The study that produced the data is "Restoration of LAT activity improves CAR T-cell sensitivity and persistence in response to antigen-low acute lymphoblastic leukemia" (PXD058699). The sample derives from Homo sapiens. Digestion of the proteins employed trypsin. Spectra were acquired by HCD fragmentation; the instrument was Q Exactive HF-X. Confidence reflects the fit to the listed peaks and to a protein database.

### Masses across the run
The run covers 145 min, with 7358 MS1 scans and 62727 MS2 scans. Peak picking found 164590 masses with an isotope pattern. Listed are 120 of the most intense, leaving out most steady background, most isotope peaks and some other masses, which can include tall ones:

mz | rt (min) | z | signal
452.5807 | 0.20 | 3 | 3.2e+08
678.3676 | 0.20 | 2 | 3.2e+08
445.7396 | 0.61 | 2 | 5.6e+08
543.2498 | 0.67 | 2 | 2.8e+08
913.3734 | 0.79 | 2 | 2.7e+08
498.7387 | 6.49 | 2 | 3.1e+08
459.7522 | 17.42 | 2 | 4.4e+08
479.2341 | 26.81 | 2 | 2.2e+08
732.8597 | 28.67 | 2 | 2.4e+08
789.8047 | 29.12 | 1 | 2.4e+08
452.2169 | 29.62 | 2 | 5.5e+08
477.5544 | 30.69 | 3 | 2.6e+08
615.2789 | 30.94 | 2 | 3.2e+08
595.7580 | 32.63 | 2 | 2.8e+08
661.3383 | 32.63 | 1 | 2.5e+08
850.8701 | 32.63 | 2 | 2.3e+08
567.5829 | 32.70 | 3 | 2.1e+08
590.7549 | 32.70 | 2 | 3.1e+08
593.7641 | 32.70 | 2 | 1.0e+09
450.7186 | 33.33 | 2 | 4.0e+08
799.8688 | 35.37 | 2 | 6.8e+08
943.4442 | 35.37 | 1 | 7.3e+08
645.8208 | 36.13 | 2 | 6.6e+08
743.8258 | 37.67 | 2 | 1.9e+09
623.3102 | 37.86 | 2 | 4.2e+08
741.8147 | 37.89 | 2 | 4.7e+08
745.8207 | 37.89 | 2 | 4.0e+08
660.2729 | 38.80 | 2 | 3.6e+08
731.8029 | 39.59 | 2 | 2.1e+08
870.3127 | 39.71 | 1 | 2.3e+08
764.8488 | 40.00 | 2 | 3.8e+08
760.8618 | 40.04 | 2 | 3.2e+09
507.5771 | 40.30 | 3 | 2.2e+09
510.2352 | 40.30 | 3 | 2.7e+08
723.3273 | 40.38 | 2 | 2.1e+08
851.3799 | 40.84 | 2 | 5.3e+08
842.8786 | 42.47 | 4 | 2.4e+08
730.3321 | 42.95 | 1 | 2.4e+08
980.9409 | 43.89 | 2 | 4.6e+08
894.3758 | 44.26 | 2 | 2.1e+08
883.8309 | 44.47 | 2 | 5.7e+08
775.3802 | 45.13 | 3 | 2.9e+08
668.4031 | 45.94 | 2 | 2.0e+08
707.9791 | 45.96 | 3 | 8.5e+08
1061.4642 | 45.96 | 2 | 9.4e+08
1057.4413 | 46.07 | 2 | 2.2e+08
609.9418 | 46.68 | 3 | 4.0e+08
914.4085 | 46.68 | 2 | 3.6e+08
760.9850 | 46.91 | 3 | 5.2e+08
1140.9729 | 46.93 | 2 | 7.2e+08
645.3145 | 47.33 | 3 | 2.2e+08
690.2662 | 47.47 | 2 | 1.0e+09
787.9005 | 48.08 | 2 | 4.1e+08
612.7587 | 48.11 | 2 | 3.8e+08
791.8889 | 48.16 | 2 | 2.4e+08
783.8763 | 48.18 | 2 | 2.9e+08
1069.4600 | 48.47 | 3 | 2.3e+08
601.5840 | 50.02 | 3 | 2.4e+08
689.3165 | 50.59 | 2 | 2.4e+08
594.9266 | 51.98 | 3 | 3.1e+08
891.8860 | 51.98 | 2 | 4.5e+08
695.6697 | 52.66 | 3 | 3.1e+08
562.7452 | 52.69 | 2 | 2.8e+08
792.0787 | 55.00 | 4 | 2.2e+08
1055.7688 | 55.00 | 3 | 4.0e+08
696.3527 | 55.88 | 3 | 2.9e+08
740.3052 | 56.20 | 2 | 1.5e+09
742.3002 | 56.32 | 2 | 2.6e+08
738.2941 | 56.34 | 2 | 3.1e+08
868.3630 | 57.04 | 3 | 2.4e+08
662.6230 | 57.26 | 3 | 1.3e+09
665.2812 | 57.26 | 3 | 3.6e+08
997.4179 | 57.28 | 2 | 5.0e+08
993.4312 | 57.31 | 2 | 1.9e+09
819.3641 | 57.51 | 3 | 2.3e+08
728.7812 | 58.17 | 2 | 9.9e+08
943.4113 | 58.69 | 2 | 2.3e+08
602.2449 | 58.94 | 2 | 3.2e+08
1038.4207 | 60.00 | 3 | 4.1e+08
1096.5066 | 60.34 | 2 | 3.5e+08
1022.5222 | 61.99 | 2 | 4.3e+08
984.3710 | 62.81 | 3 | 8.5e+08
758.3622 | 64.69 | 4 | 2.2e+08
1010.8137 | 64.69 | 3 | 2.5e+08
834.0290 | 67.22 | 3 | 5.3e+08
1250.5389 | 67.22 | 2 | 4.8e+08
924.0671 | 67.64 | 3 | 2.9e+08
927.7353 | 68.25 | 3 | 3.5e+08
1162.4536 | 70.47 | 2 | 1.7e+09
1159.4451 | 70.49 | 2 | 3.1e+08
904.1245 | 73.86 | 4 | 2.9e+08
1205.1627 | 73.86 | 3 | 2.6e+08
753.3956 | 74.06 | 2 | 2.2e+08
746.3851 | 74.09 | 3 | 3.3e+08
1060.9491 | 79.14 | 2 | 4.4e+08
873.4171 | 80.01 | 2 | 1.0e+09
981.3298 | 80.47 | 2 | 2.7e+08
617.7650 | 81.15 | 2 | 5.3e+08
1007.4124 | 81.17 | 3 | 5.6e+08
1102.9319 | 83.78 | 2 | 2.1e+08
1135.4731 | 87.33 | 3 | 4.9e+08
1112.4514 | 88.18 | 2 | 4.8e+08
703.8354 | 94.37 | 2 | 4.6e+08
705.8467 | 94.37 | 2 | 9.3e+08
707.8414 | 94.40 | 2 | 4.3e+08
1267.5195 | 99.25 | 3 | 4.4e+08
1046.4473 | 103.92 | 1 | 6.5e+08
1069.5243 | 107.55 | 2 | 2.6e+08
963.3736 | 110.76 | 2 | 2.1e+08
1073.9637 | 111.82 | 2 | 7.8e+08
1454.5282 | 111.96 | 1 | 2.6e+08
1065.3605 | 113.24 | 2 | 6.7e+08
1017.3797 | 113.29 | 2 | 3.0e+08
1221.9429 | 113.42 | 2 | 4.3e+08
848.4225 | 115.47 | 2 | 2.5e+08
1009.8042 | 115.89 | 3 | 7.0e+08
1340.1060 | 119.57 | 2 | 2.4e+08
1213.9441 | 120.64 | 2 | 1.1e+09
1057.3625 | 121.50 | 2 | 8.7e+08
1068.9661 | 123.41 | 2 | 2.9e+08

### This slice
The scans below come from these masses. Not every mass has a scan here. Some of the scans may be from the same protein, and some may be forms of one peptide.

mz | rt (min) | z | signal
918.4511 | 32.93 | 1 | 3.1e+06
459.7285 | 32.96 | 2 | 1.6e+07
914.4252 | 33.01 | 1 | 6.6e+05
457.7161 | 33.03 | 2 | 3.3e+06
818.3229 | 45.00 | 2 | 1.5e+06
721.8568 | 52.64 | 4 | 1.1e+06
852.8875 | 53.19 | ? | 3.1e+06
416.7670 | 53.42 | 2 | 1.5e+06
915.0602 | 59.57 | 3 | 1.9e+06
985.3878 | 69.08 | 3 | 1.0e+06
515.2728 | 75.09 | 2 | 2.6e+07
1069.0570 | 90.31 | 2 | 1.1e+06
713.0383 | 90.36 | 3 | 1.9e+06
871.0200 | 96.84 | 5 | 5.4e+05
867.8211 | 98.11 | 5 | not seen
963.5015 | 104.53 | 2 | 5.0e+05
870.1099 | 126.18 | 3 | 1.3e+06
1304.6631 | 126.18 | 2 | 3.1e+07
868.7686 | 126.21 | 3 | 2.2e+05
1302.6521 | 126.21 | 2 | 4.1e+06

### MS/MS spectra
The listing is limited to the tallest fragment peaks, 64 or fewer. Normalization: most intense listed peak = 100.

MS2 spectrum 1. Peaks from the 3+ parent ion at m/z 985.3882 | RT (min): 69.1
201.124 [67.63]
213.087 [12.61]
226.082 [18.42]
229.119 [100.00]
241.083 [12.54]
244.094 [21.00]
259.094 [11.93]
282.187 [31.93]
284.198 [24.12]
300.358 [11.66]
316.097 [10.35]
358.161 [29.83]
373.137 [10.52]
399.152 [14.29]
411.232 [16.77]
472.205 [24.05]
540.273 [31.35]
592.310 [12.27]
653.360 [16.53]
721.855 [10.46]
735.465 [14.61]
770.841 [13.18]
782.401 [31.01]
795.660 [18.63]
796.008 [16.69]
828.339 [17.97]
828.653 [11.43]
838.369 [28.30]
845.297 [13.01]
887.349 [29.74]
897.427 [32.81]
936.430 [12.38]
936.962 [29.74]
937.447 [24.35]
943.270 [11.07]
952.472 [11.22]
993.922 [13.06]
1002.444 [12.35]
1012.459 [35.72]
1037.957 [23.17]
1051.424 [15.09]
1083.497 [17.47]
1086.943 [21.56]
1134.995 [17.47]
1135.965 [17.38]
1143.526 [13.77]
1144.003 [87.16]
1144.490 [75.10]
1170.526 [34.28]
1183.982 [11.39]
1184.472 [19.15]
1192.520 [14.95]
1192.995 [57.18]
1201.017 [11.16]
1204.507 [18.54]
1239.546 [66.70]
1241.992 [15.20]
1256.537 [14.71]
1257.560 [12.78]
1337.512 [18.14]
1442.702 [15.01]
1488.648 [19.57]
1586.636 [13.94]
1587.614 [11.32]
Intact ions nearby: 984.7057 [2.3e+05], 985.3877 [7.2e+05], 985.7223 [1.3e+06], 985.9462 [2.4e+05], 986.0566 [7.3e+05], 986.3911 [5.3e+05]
Matched peaks: y2 (282.187) | y3 (411.232) | y4 (540.273) | y5 (653.360) | y6 (782.401) | y7 (897.427) | y8 (1012.459) | y9 (1083.497) | y10 (1170.526) | y11 (1337.512) | y13++ (770.841) | y21++ (1241.992) | b2 (229.119) | b3 (358.161) | b4 (472.205) | y11-H3PO4 (1239.546) | y13-H3PO4 (1442.702) | y13-H3PO4++ (721.855) | y17-H3PO4++ (993.922) | y18-H3PO4++ (1051.424) | y19-H3PO4++ (1086.943) | y21-H3PO4++ (1192.995) | b16-H3PO4++ (887.349) | a2 (201.124) | int. PD (213.087) | int. EN-H2O (226.082) | int. EE-H2O (241.083) | int. EN (244.094) | int. EE (259.094) | int. EEN (373.137) | int. PDAD (399.152)
Match: VEENPDADS[+79.9663]DFDAK[+4.0251]S[+79.9663]SADDEIEETR[+6.0201]
Confidence: fairly confident, 90%
Competing matches: VEENPDADS[+79.9663]DFDAK[+4.0251]SS[+79.9663]ADDEIEETR[+6.0201] [doubtful, 5%]
Protein: Nuclear speckle splicing regulatory protein 1 (NSRP1, Q9H0G5)

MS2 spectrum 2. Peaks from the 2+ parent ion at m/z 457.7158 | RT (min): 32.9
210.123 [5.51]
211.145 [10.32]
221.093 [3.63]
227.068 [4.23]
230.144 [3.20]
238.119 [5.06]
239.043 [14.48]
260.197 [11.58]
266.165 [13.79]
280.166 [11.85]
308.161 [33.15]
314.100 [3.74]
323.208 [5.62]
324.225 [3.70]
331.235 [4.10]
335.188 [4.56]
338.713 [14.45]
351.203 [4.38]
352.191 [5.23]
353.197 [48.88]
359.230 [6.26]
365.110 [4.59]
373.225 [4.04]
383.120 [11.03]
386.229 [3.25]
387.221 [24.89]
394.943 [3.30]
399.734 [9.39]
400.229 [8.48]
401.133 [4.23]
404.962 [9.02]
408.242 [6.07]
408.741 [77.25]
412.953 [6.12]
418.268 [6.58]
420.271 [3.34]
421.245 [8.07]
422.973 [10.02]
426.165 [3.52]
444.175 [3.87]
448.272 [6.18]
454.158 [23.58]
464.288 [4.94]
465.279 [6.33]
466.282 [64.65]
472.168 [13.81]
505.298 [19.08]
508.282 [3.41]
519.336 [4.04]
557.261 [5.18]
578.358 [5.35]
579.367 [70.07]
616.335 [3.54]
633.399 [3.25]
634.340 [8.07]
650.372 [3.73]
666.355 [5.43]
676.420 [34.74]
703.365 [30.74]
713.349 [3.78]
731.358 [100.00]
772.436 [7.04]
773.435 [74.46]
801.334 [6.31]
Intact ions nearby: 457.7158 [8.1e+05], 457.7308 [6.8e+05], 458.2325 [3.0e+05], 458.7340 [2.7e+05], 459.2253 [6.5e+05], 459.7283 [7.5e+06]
Matched peaks: y2 (260.197) | y3 (331.235) | y4 (418.268) | y5 (505.298) | y6 (634.340) | y7 (801.334) | y6-H2O (616.335) | y7-H3PO4 (703.365) | y7-H3PO4++ (352.191) | b6-H3PO4 (557.261)
Match: LS[+79.9663]ESSALK
Confidence: fairly confident, 90%
Protein: ATPase WRNIP1 (WRNIP1, Q96S55)

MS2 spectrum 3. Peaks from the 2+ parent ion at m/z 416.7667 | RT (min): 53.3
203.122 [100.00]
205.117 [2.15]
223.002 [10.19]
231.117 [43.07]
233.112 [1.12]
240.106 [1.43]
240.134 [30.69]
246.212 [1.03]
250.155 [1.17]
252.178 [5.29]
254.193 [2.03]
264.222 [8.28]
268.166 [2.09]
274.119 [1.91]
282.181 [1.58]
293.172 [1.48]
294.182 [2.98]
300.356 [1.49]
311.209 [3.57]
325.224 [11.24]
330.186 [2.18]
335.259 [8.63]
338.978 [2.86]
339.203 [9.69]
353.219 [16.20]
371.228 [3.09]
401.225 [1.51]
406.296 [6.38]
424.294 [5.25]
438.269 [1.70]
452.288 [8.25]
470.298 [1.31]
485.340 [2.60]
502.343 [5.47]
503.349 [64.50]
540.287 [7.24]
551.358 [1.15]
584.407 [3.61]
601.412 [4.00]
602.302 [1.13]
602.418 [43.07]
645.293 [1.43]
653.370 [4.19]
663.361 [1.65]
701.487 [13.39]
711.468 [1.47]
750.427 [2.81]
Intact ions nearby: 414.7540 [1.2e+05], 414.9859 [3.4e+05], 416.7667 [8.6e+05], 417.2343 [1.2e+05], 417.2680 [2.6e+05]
Matched peaks: y2 (264.222) | y3 (335.259) | y4 (406.296) | y5 (503.349) | y5++ (252.178) | y6 (602.418) | y7 (701.487) | b2 (231.117) | b3 (330.186) | y2-H2O (246.212) | a2 (203.122) | int. PAA (240.134) | int. VPA (268.166) | int. VPAA (339.203) | int. PAAL (353.219)
Match: MVVPAALK[+4.0251]
Confidence: confident, 99%
Protein: Large ribosomal subunit protein uL13 (RPL13A, P40429) (or a close relative)

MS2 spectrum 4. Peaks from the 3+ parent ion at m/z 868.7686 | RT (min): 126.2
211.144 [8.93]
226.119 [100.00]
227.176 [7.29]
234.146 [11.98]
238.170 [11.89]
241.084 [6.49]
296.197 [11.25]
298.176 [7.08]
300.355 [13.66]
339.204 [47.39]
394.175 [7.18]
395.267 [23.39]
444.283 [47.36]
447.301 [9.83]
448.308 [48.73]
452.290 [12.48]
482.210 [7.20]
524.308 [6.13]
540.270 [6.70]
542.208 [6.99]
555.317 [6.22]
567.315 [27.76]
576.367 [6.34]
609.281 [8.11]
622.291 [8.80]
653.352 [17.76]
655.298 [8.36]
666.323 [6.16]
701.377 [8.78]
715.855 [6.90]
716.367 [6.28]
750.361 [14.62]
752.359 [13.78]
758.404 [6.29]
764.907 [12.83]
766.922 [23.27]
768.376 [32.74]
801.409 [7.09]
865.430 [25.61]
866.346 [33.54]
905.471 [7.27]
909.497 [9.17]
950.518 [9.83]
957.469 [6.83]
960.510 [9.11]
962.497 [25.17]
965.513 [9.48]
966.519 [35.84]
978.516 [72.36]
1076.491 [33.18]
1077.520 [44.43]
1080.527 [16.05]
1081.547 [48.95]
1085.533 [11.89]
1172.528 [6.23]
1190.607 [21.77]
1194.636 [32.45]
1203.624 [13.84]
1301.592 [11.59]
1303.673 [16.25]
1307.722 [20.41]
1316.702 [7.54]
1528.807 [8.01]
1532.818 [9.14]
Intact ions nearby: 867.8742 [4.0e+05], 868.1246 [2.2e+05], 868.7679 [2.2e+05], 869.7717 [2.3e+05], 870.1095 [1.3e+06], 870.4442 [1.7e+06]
Matched peaks: y2 (234.146) | y4 (444.283) | y6 (701.377) | y8 (905.471) | y9 (962.497) | y10 (1077.520) | y11 (1190.607) | y12 (1303.673) | y14 (1528.807) | y14++ (764.907) | b2 (227.176) | b3 (394.175) | b5 (622.291) | b7 (866.346) | b9 (1076.491) | b11 (1301.592) | y5-NH3 (555.317) | b3-H3PO4 (296.197) | b4-H3PO4 (395.267) | b5-H3PO4 (524.308) | b6-H3PO4 (653.352) | b7-H3PO4 (768.376) | b8-H3PO4 (865.430) | b9-H3PO4 (978.516) | b11-H3PO4 (1203.624) | b12-H3PO4 (1316.702) | int. PL (211.144) | int. PQ (226.119) | int. PLS (298.176) | int. LPQ (339.204) | int. LPQL (452.290) | int. PQLLD (567.315)
Match: IIS[+79.9663]VEEDPLPQLLDGGFEQPLSK
Confidence: confident, 99%
Protein: EF-hand calcium-binding domain-containing protein 4B (CRACR2A, Q9BSW2)

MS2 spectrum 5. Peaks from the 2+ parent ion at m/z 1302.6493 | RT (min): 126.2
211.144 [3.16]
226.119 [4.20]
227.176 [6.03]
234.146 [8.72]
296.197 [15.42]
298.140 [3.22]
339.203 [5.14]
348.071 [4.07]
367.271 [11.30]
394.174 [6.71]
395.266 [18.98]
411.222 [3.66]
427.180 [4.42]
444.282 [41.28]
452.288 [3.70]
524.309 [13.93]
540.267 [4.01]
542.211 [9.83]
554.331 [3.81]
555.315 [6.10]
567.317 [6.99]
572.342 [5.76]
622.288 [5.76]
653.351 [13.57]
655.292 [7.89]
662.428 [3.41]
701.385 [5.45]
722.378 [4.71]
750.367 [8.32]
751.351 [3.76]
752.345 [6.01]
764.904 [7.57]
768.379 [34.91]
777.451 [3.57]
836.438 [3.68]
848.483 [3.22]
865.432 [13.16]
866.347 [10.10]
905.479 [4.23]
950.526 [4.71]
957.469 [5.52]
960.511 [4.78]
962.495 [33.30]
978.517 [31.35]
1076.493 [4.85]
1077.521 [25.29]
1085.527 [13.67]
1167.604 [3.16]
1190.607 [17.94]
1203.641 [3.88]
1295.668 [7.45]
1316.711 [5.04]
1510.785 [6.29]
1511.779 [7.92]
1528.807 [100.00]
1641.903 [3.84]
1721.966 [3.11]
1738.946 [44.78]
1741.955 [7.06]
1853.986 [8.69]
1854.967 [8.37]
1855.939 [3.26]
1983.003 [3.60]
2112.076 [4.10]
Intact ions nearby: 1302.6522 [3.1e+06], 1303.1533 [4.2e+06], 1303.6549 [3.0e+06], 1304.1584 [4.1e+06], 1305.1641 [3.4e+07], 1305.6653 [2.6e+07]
The same neutral mass as scan 4, at another charge and at about the same time. Recurring here: that scan's y4, y6, y8, y9, y10, y11, y14 and y14++.
Matched peaks: y2 (234.146) | y4 (444.282) | y5 (572.342) | y6 (701.385) | y8 (905.479) | y9 (962.495) | y10 (1077.521) | y11 (1190.607) | y14 (1528.807) | y14++ (764.904) | y15 (1641.903) | y16 (1738.946) | y17 (1853.986) | y18 (1983.003) | y19 (2112.076) | b2 (227.176) | b3 (394.174) | b5 (622.288) | b7 (866.347) | b9 (1076.493) | y5-H2O (554.331) | y5-NH3 (555.315) | y14-H2O (1510.785) | y14-NH3 (1511.779) | b3-H3PO4 (296.197) | b4-H3PO4 (395.266) | b5-H3PO4 (524.309) | b6-H3PO4 (653.351) | b7-H3PO4 (768.379) | b8-H3PO4 (865.432) | b9-H3PO4 (978.517) | b11-H3PO4 (1203.641) | b12-H3PO4 (1316.711) | int. PL (211.144) | int. PQ (226.119) | int. LPQ (339.203) | int. LPQL (452.288) | int. PQLLD (567.317) | int. PLPQLL (662.428)
Match: IIS[+79.9663]VEEDPLPQLLDGGFEQPLSK
Confidence: confident, 99%
Protein: EF-hand calcium-binding domain-containing protein 4B (CRACR2A, Q9BSW2)

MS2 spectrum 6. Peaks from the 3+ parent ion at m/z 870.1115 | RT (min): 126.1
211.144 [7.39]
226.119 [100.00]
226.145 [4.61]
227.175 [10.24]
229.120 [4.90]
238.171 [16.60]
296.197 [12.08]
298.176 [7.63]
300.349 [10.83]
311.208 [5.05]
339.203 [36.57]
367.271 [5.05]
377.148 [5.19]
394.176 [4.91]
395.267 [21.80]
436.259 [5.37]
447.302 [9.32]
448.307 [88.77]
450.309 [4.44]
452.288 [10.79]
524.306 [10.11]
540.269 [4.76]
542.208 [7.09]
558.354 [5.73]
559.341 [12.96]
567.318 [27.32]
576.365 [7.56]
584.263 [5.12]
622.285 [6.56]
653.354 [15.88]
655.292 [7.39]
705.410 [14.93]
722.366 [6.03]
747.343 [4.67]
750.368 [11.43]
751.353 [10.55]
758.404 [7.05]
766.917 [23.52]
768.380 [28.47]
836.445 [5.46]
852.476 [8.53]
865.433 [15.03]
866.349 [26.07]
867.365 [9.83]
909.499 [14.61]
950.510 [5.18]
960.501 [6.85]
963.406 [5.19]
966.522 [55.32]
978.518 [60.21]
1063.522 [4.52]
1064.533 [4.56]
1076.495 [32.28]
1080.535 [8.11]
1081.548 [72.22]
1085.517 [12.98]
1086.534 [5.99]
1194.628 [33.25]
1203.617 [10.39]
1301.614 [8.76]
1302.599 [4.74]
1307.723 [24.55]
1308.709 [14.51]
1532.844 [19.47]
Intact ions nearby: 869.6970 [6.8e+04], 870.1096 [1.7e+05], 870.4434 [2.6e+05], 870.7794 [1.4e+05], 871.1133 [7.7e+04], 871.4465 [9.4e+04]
Relative to scan 5, the neutral mass is about 4.03 Da heavier. The peaks in common include that scan's b2, b3, b5, b7 and b9. Moved by the same mass: scan 5's y2 to 238.171, y4 to 448.307, y5 to 576.365, y6 to 705.410, y8 to 909.499.
Matched peaks: y2 (238.171) | y4 (448.307) | y5 (576.365) | y6 (705.410) | y7 (852.476) | y8 (909.499) | y9 (966.522) | y10 (1081.548) | y11 (1194.628) | y12 (1307.723) | y14 (1532.844) | y14++ (766.917) | b2 (227.175) | b3 (394.176) | b5 (622.285) | b7 (866.349) | b8 (963.406) | b9 (1076.495) | b11 (1301.614) | y5-H2O (558.354) | y5-NH3 (559.341) | y10-NH3 (1064.533) | y14-NH3++ (758.404) | b3-H3PO4 (296.197) | b4-H3PO4 (395.267) | b5-H3PO4 (524.306) | b6-H3PO4 (653.354) | b7-H3PO4 (768.380) | b8-H3PO4 (865.433) | b9-H3PO4 (978.518) | b11-H3PO4 (1203.617) | int. PL (211.144) | int. PQ (226.119) | int. VE (229.120) | int. PLS (298.176) | int. LPQ (339.203) | int. DGGF (377.148) | int. PLPQ (436.259) | int. LPQL (452.288) | int. PQLLD (567.318)
Match: IIS[+79.9663]VEEDPLPQLLDGGFEQPLSK[+4.0251]
Confidence: confident, 99%
Protein: EF-hand calcium-binding domain-containing protein 4B (CRACR2A, Q9BSW2)

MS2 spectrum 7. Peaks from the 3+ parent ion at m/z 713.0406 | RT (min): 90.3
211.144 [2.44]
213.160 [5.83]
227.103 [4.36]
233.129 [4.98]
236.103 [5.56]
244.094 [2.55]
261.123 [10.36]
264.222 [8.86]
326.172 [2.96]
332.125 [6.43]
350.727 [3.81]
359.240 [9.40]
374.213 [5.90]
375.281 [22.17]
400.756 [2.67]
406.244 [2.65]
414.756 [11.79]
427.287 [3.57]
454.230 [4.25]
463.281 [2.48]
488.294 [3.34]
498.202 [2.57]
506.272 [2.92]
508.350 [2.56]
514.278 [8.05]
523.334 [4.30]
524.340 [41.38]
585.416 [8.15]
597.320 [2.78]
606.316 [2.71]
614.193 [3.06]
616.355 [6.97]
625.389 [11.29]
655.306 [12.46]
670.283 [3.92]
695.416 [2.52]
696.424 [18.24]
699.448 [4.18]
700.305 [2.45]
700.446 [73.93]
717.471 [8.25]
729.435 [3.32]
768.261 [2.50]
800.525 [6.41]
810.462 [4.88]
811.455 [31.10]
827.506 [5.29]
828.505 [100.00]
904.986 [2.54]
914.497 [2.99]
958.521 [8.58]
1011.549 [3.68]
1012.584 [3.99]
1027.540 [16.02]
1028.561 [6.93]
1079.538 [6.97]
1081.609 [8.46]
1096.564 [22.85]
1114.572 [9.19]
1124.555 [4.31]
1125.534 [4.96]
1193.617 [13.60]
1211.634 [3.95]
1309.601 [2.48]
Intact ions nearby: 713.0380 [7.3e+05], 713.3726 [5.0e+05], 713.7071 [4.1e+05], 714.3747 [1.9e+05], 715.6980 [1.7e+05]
Matched peaks: y2 (264.222) | y3 (427.287) | y4 (524.340) | y5 (625.389) | y6 (696.424) | y7 (811.455) | y8 (958.521) | y9 (1125.534) | y11 (1309.601) | y11++ (655.306) | b2 (213.160) | b3 (375.281) | b5 (585.416) | b6 (700.446) | b6++ (350.727) | b7 (828.505) | b7++ (414.756) | b8++ (463.281) | b9 (1012.584) | y9-H3PO4 (1027.540) | y9-H3PO4++ (514.278) | y10-H3PO4 (1114.572) | y11-H3PO4 (1211.634) | y11-H3PO4++ (606.316) | b7-NH3++ (406.244) | b10-H3PO4 (1081.609) | int. PL (211.144) | int. PY-CO (233.129) | int. DQ (244.094) | int. PY (261.123) | int. PLD (326.172) | int. PLDQ (454.230) | int. R[+6.0201]PLD (488.294)
Match: VIR[+6.0201]PLDQPSS[+79.9663]FDATPYIK[+4.0251]
Confidence: fairly confident, 95%
Protein: Cullin-associated NEDD8-dissociated protein 1 (CAND1, Q86VP6)

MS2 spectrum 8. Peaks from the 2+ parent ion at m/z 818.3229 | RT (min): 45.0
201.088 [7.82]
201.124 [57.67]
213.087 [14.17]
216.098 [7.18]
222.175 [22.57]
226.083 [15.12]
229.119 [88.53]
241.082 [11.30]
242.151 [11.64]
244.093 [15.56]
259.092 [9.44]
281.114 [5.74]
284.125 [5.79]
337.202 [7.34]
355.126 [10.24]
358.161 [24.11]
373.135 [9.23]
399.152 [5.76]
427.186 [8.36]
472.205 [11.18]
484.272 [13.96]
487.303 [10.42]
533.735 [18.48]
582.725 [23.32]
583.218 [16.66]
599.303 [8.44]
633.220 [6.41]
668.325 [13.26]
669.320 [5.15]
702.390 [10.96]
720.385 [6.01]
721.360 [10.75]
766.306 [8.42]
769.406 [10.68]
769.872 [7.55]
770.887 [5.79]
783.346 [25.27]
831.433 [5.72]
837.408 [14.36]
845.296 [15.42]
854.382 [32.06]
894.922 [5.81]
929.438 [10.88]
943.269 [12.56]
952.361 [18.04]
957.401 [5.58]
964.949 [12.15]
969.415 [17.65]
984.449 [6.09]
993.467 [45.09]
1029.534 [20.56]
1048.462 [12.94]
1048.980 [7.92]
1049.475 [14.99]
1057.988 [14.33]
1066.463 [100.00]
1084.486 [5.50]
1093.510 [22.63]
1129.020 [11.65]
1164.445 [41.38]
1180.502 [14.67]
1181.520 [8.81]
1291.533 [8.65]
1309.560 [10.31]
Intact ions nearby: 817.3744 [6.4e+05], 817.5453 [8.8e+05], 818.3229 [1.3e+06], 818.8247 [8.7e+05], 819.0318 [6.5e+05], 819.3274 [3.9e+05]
Relative to scan 1, this peptide measures about 1318.51 Da lighter. Shared peaks include that scan's b2, b3 and b4. Moved by the same mass, divided by the ion's charge: that scan's y21++ to 582.725 (y10++ here).
Matched peaks: y2 (222.175) | y3 (337.202) | y4 (484.272) | y5 (599.303) | y8 (952.361) | y10 (1164.445) | y10++ (582.725) | b2 (229.119) | b3 (358.161) | b4 (472.205) | y6-H3PO4 (668.325) | y7-H3PO4 (783.346) | y8-H3PO4 (854.382) | y9-H3PO4 (969.415) | y10-H3PO4 (1066.463) | y10-H3PO4++ (533.735) | y11-H3PO4 (1180.502) | y12-H3PO4 (1309.560) | a2 (201.124) | int. PD (213.087) | int. EN-CO (216.098) | int. EN-H2O (226.083) | int. EE-H2O (241.082) | int. EN (244.093) | int. EE (259.092) | int. PDA (284.125) | int. EEN-H2O (355.126) | int. EEN (373.135) | int. PDAD (399.152)
Match: VEENPDADS[+79.9663]DFDAK[+4.0251]
Confidence: confident, 99%
Protein: Nuclear speckle splicing regulatory protein 1 (NSRP1, Q9H0G5)

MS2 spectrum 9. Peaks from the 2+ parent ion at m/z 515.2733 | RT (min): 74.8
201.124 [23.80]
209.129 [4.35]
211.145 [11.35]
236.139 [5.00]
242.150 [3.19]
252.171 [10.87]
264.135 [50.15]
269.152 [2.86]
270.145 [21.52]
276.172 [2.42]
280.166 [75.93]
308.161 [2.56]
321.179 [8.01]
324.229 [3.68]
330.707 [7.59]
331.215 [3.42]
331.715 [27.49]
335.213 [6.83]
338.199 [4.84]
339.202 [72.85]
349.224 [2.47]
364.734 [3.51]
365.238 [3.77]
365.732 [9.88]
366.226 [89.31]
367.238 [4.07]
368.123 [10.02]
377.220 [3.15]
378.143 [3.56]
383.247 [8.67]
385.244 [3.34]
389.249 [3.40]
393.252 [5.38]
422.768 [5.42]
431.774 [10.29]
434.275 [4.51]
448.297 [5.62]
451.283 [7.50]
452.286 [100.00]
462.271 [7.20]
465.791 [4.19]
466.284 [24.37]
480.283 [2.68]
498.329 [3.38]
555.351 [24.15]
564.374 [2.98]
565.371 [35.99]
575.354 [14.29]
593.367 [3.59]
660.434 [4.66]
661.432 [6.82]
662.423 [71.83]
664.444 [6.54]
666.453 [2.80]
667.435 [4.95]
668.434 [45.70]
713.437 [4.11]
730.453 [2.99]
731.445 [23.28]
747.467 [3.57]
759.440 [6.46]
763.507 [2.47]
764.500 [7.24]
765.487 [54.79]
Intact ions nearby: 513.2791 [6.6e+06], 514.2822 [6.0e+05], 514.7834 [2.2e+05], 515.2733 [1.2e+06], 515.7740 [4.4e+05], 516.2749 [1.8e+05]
Matched peaks: none
Match: no confident match

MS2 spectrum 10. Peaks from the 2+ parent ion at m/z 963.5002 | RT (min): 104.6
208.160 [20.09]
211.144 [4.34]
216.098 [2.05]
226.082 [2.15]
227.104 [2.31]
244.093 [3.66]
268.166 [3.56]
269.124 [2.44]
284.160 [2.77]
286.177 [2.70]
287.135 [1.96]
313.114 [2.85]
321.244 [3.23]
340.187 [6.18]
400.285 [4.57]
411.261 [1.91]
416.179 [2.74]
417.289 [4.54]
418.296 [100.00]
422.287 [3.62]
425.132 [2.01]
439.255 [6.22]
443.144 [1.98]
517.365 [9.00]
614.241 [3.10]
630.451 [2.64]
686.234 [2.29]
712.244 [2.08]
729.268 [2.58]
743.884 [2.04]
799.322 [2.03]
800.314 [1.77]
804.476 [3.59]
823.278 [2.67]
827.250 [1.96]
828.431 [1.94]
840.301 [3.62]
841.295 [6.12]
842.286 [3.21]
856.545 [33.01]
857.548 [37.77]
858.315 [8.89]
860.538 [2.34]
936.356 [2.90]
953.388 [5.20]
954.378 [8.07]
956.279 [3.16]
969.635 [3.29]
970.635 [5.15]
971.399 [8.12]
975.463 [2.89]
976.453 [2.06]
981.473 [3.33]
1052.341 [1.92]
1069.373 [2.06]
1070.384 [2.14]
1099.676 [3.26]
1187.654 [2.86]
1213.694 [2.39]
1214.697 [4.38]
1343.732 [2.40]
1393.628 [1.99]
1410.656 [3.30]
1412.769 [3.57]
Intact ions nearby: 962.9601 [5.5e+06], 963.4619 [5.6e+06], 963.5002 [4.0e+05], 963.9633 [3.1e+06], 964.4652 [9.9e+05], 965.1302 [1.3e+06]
Matched peaks: y8 (804.476) | y12-H3PO4 (1187.654)
Match: LMPVSLSVQS[+79.9663]PAALTAEK[+4.0251]
Confidence: tentative, 55%
Protein: Protein HIRA (HIRA, P54198), if the peptide is right

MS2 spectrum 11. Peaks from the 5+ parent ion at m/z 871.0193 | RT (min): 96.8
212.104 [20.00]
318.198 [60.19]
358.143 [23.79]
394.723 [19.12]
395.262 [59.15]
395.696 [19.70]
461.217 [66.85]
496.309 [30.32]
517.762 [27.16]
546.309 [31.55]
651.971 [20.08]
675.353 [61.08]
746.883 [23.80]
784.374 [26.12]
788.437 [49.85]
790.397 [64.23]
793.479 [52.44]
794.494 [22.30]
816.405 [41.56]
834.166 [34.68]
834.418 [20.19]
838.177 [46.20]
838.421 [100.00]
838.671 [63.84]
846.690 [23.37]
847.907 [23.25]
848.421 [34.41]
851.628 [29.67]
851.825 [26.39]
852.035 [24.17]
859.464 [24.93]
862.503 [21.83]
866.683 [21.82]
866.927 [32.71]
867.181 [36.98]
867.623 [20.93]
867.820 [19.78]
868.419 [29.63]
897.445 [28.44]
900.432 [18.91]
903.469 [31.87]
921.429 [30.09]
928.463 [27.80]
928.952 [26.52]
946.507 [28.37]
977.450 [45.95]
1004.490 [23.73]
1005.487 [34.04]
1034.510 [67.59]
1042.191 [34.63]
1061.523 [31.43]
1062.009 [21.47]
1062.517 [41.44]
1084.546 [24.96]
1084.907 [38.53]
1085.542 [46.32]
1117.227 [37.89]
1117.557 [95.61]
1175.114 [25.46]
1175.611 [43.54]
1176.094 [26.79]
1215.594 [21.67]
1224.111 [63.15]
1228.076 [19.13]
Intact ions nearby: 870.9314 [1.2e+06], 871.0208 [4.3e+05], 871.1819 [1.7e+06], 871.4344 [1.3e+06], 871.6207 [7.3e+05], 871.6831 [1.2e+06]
Matched peaks: y2 (318.198) | y4 (546.309) | y5 (675.353) | y6 (788.437) | y6++ (394.723) | y7 (859.464) | y8 (946.507) | y9 (1061.523) | y17++ (977.450) | y17+++ (651.971) | y17-H3PO4++ (928.463) | precursor-NH3^5 (867.623) | precursor-NH3^5 iso1 (867.820) | y9 iso1 (1062.517)
Match: DSM[+15.9949]EDEK[+4.0251]K[+4.0251]PVASPSATTVGTQTLPHS[+79.9663]SSGFLDSALELDHR[+6.0201]
Confidence: doubtful, 15%
Competing matches: DSM[+15.9949]EDEK[+4.0251]K[+4.0251]PVASPSATTVGTQTLPHSS[+79.9663]SGFLDSALELDHR[+6.0201] [doubtful, 15%]; DSM[+15.9949]EDEK[+4.0251]K[+4.0251]PVASPSATTVGTQTLPHSSS[+79.9663]GFLDSALELDHR[+6.0201] [doubtful, 15%]; DSM[+15.9949]EDEK[+4.0251]K[+4.0251]PVAS[+79.9663]PSATTVGTQTLPHSSSGFLDSALELDHR[+6.0201] [doubtful, 10%]
Protein: Isoform 2 of Phospholipase DDHD1 (DDHD1, Q8NEL9-2) (or a close relative), if the peptide is right

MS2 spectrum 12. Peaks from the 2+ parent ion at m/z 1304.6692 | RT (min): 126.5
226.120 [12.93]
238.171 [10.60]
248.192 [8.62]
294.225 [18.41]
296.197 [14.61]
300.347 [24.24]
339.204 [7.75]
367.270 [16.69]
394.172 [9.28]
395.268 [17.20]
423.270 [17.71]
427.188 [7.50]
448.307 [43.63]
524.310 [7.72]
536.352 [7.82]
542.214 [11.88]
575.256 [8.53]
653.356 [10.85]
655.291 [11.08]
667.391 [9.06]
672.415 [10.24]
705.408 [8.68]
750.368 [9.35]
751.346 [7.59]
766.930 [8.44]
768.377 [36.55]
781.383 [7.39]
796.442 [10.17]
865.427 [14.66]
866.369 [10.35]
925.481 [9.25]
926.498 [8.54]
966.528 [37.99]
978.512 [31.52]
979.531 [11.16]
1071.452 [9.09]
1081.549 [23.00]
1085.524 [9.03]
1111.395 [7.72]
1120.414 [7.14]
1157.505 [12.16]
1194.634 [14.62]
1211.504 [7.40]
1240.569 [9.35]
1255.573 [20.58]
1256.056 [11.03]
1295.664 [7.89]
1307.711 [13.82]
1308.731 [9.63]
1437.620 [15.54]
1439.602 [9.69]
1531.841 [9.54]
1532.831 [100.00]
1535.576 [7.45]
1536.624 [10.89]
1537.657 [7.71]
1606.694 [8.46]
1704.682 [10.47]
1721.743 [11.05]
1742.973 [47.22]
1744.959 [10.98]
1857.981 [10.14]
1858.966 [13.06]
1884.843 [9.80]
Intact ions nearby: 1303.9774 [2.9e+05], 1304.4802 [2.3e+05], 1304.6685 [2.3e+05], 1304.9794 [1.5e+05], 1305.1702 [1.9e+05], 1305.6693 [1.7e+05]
The same neutral mass as scan 6, at another charge and at about the same time. Recurring here: that scan's y4, y6, y9, y10, y11, y12, y14 and y14++.
Matched peaks: y2 (238.171) | y4 (448.307) | y6 (705.408) | y9 (966.528) | y10 (1081.549) | y11 (1194.634) | y12 (1307.711) | y14 (1532.831) | y14++ (766.930) | y16 (1742.973) | y17 (1857.981) | b3 (394.172) | b7 (866.369) | b3-H3PO4 (296.197) | b4-H3PO4 (395.268) | b5-H3PO4 (524.310) | b6-H3PO4 (653.356) | b7-H3PO4 (768.377) | b8-H3PO4 (865.427) | b9-H3PO4 (978.512) | precursor-H2O++ (1295.664) | int. PQ (226.120) | int. LPQ (339.204)
Match: IIS[+79.9663]VEEDPLPQLLDGGFEQPLSK[+4.0251]
Confidence: fairly confident, 90%
Protein: EF-hand calcium-binding domain-containing protein 4B (CRACR2A, Q9BSW2)

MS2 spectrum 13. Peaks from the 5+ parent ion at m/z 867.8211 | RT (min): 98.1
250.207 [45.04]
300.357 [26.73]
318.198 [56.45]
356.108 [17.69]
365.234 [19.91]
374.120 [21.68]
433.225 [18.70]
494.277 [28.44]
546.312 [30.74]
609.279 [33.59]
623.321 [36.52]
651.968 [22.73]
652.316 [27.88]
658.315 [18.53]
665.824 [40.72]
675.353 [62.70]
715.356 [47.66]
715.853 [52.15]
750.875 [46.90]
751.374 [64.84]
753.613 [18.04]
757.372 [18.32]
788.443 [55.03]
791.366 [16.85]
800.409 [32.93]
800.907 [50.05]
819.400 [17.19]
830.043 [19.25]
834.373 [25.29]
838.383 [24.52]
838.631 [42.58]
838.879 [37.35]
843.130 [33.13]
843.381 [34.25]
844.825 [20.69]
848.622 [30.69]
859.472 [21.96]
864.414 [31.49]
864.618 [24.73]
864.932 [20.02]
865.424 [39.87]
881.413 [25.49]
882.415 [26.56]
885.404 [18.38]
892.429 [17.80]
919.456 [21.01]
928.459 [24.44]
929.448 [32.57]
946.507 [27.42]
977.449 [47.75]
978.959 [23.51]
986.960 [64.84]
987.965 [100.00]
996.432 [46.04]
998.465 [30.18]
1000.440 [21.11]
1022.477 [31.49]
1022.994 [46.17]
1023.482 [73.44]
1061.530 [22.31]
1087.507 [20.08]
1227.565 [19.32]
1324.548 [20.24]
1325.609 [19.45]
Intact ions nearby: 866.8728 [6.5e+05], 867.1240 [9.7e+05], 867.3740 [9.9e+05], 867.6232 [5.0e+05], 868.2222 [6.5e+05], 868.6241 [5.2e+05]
Matched peaks: y2 (318.198) | y3 (433.225) | y4 (546.312) | y5 (675.353) | y6 (788.443) | y7 (859.472) | y8 (946.507) | y9 (1061.530) | y17++ (977.449) | y17+++ (651.968) | y22++ (1227.565) | y5-NH3 (658.315) | y17-H3PO4++ (928.459) | precursor-NH3^5 (864.414) | int. EDE-H2O (356.108) | int. EDE (374.120) | precursor-NH3^5 iso1 (864.618)
Match: DSMEDEK[+4.0251]K[+4.0251]PVASPSATTVGTQTLPHSS[+79.9663]SGFLDSALELDHR[+6.0201]
Confidence: doubtful, 30%
Competing matches: DSMEDEK[+4.0251]K[+4.0251]PVASPSATTVGTQTLPHSSS[+79.9663]GFLDSALELDHR[+6.0201] [doubtful, 30%]; DSMEDEK[+4.0251]K[+4.0251]PVASPSATTVGTQTLPHS[+79.9663]SSGFLDSALELDHR[+6.0201] [doubtful, 25%]
Protein: Isoform 2 of Phospholipase DDHD1 (DDHD1, Q8NEL9-2) (or a close relative)

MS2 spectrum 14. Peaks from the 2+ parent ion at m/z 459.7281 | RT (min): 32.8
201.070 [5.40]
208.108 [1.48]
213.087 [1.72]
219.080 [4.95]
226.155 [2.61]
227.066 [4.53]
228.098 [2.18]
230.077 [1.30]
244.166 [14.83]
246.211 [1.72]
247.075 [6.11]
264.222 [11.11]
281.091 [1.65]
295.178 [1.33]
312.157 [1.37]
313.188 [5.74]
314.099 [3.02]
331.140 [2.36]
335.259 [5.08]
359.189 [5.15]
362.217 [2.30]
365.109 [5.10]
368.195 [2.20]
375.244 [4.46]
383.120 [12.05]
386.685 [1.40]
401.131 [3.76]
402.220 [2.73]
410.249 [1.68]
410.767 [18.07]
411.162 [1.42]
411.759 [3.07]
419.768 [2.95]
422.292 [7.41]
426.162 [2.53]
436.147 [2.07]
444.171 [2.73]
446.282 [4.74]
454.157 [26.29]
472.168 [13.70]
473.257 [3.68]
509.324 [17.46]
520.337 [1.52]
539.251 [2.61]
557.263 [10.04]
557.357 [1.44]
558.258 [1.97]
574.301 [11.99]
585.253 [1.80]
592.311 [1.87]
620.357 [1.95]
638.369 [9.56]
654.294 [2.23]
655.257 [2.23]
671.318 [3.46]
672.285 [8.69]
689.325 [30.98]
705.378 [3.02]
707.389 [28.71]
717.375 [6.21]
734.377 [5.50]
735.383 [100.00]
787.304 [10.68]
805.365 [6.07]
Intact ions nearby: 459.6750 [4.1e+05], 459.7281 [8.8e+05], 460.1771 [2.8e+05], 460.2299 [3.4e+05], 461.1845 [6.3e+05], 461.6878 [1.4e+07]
Compared with scan 2, this peptide measures about 4.02 Da heavier. Moved by the same mass: that scan's y2 to 264.222, y3 to 335.259, y4 to 422.292, y5 to 509.324, y6 to 638.369.
Matched peaks: y2 (264.222) | y3 (335.259) | y4 (422.292) | y5 (509.324) | y6 (638.369) | y7 (805.365) | b2 (281.091) | y2-H2O (246.211) | y6-H2O (620.357) | y7-H3PO4 (707.389) | b3-H3PO4 (312.157) | b6-H3PO4 (557.263)
Match: LS[+79.9663]ESSALK[+4.0251]
Confidence: confident, 99%
Protein: ATPase WRNIP1 (WRNIP1, Q96S55)

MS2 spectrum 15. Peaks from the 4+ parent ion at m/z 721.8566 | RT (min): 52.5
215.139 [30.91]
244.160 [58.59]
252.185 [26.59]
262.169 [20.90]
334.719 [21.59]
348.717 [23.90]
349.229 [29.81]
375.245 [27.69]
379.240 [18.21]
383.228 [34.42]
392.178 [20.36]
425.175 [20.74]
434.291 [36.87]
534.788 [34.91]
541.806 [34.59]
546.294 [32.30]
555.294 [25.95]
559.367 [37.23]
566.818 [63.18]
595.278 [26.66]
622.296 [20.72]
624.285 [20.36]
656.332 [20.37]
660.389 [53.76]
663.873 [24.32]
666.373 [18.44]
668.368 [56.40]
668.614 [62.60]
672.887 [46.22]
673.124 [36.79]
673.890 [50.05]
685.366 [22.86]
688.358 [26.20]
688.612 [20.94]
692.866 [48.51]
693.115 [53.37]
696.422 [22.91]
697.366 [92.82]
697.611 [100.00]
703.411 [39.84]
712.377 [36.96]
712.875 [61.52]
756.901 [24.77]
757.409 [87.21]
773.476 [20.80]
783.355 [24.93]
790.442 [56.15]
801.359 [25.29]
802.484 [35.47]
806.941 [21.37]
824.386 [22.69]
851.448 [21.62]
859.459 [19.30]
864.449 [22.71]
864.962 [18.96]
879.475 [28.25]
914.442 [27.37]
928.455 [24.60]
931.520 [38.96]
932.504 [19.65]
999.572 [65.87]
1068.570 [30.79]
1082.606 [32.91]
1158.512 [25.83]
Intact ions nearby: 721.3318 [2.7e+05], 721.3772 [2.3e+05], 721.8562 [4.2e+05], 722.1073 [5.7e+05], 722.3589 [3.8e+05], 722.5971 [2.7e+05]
Matched peaks: y2 (252.185) | y7 (703.411) | y8 (802.484) | y9 (931.520) | y10 (1068.570) | y10++ (534.788) | y15++ (790.442) | b3 (349.229) | b5 (559.367) | b6 (696.422) | b6++ (348.717) | b7-H3PO4++ (383.228) | b17-H3PO4++ (928.455) | precursor-H3PO4++++ (697.366) | precursor-H3PO4++++ iso1 (697.611)
Match: SVR[+6.0201]PIHS[+79.9663]STSS[+79.9663]PTISIHEVGHTGVTK[+4.0251]
Confidence: tentative, 40%
Competing matches: SVR[+6.0201]PIHS[+79.9663]S[+79.9663]TSSPTISIHEVGHTGVTK[+4.0251] [doubtful, 10%]; SVR[+6.0201]PIHS[+79.9663]STS[+79.9663]SPTISIHEVGHTGVTK[+4.0251] [doubtful, 10%]; SVR[+6.0201]PIHSS[+79.9663]TSS[+79.9663]PTISIHEVGHTGVTK[+4.0251] [doubtful, 5%]
Protein: Phosphorylase b kinase regulatory subunit alpha, liver isoform (PHKA2, P46019), if the peptide is right

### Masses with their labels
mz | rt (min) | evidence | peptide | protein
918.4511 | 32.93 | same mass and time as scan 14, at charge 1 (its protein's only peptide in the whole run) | LS[+79.9663]ESSALK[+4.0251] | WRNIP1 (rests on one peptide)
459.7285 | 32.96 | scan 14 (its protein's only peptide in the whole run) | LS[+79.9663]ESSALK[+4.0251] | WRNIP1 (rests on one peptide)
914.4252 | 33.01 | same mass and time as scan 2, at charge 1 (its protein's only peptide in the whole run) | LS[+79.9663]ESSALK | WRNIP1 (rests on one peptide)
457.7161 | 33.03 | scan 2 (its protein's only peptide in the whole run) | LS[+79.9663]ESSALK | WRNIP1 (rests on one peptide)
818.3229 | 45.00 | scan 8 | VEENPDADS[+79.9663]DFDAK[+4.0251] | NSRP1
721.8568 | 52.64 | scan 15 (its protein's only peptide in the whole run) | SVR[+6.0201]PIHS[+79.9663]STSS[+79.9663]PTISIHEVGHTGVTK[+4.0251] (only a guess) | PHKA2, if the peptide is right (rests on one peptide)
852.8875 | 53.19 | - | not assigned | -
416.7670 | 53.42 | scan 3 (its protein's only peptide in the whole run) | MVVPAALK[+4.0251] | RPL13A (or a close relative) (rests on one peptide)
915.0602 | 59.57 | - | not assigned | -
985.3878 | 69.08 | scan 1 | VEENPDADS[+79.9663]DFDAK[+4.0251]S[+79.9663]SADDEIEETR[+6.0201] (site uncertain) | NSRP1
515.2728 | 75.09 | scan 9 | not assigned | -
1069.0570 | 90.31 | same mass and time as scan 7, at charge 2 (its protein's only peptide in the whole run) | VIR[+6.0201]PLDQPSS[+79.9663]FDATPYIK[+4.0251] | CAND1 (rests on one peptide)
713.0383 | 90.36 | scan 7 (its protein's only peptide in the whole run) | VIR[+6.0201]PLDQPSS[+79.9663]FDATPYIK[+4.0251] | CAND1 (rests on one peptide)
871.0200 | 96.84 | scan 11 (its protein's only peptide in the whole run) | DSM[+15.9949]EDEK[+4.0251]K[+4.0251]PVASPSATTVGTQTLPHS[+79.9663]SSGFLDSALELDHR[+6.0201] (only a guess) | DDHD1 (or a close relative), if the peptide is right (rests on one peptide)
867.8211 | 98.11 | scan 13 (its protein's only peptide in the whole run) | DSMEDEK[+4.0251]K[+4.0251]PVASPSATTVGTQTLPHSS[+79.9663]SGFLDSALELDHR[+6.0201] (site uncertain) | DDHD1 (or a close relative) (rests on one peptide)
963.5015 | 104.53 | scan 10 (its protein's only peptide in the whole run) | LMPVSLSVQS[+79.9663]PAALTAEK[+4.0251] (uncertain) | HIRA, if the peptide is right (rests on one peptide)
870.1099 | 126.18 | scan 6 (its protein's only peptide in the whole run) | IIS[+79.9663]VEEDPLPQLLDGGFEQPLSK[+4.0251] | CRACR2A (rests on one peptide)
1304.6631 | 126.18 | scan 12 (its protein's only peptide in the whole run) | IIS[+79.9663]VEEDPLPQLLDGGFEQPLSK[+4.0251] | CRACR2A (rests on one peptide)
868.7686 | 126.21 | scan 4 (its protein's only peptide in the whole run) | IIS[+79.9663]VEEDPLPQLLDGGFEQPLSK | CRACR2A (rests on one peptide)
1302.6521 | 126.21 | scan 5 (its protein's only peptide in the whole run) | IIS[+79.9663]VEEDPLPQLLDGGFEQPLSK | CRACR2A (rests on one peptide)

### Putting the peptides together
- Scans 1 and 8: 2 peptides of Nuclear speckle splicing regulatory protein 1 (NSRP1, Q9H0G5). These scans cover residues 240-264 of its 558 residues.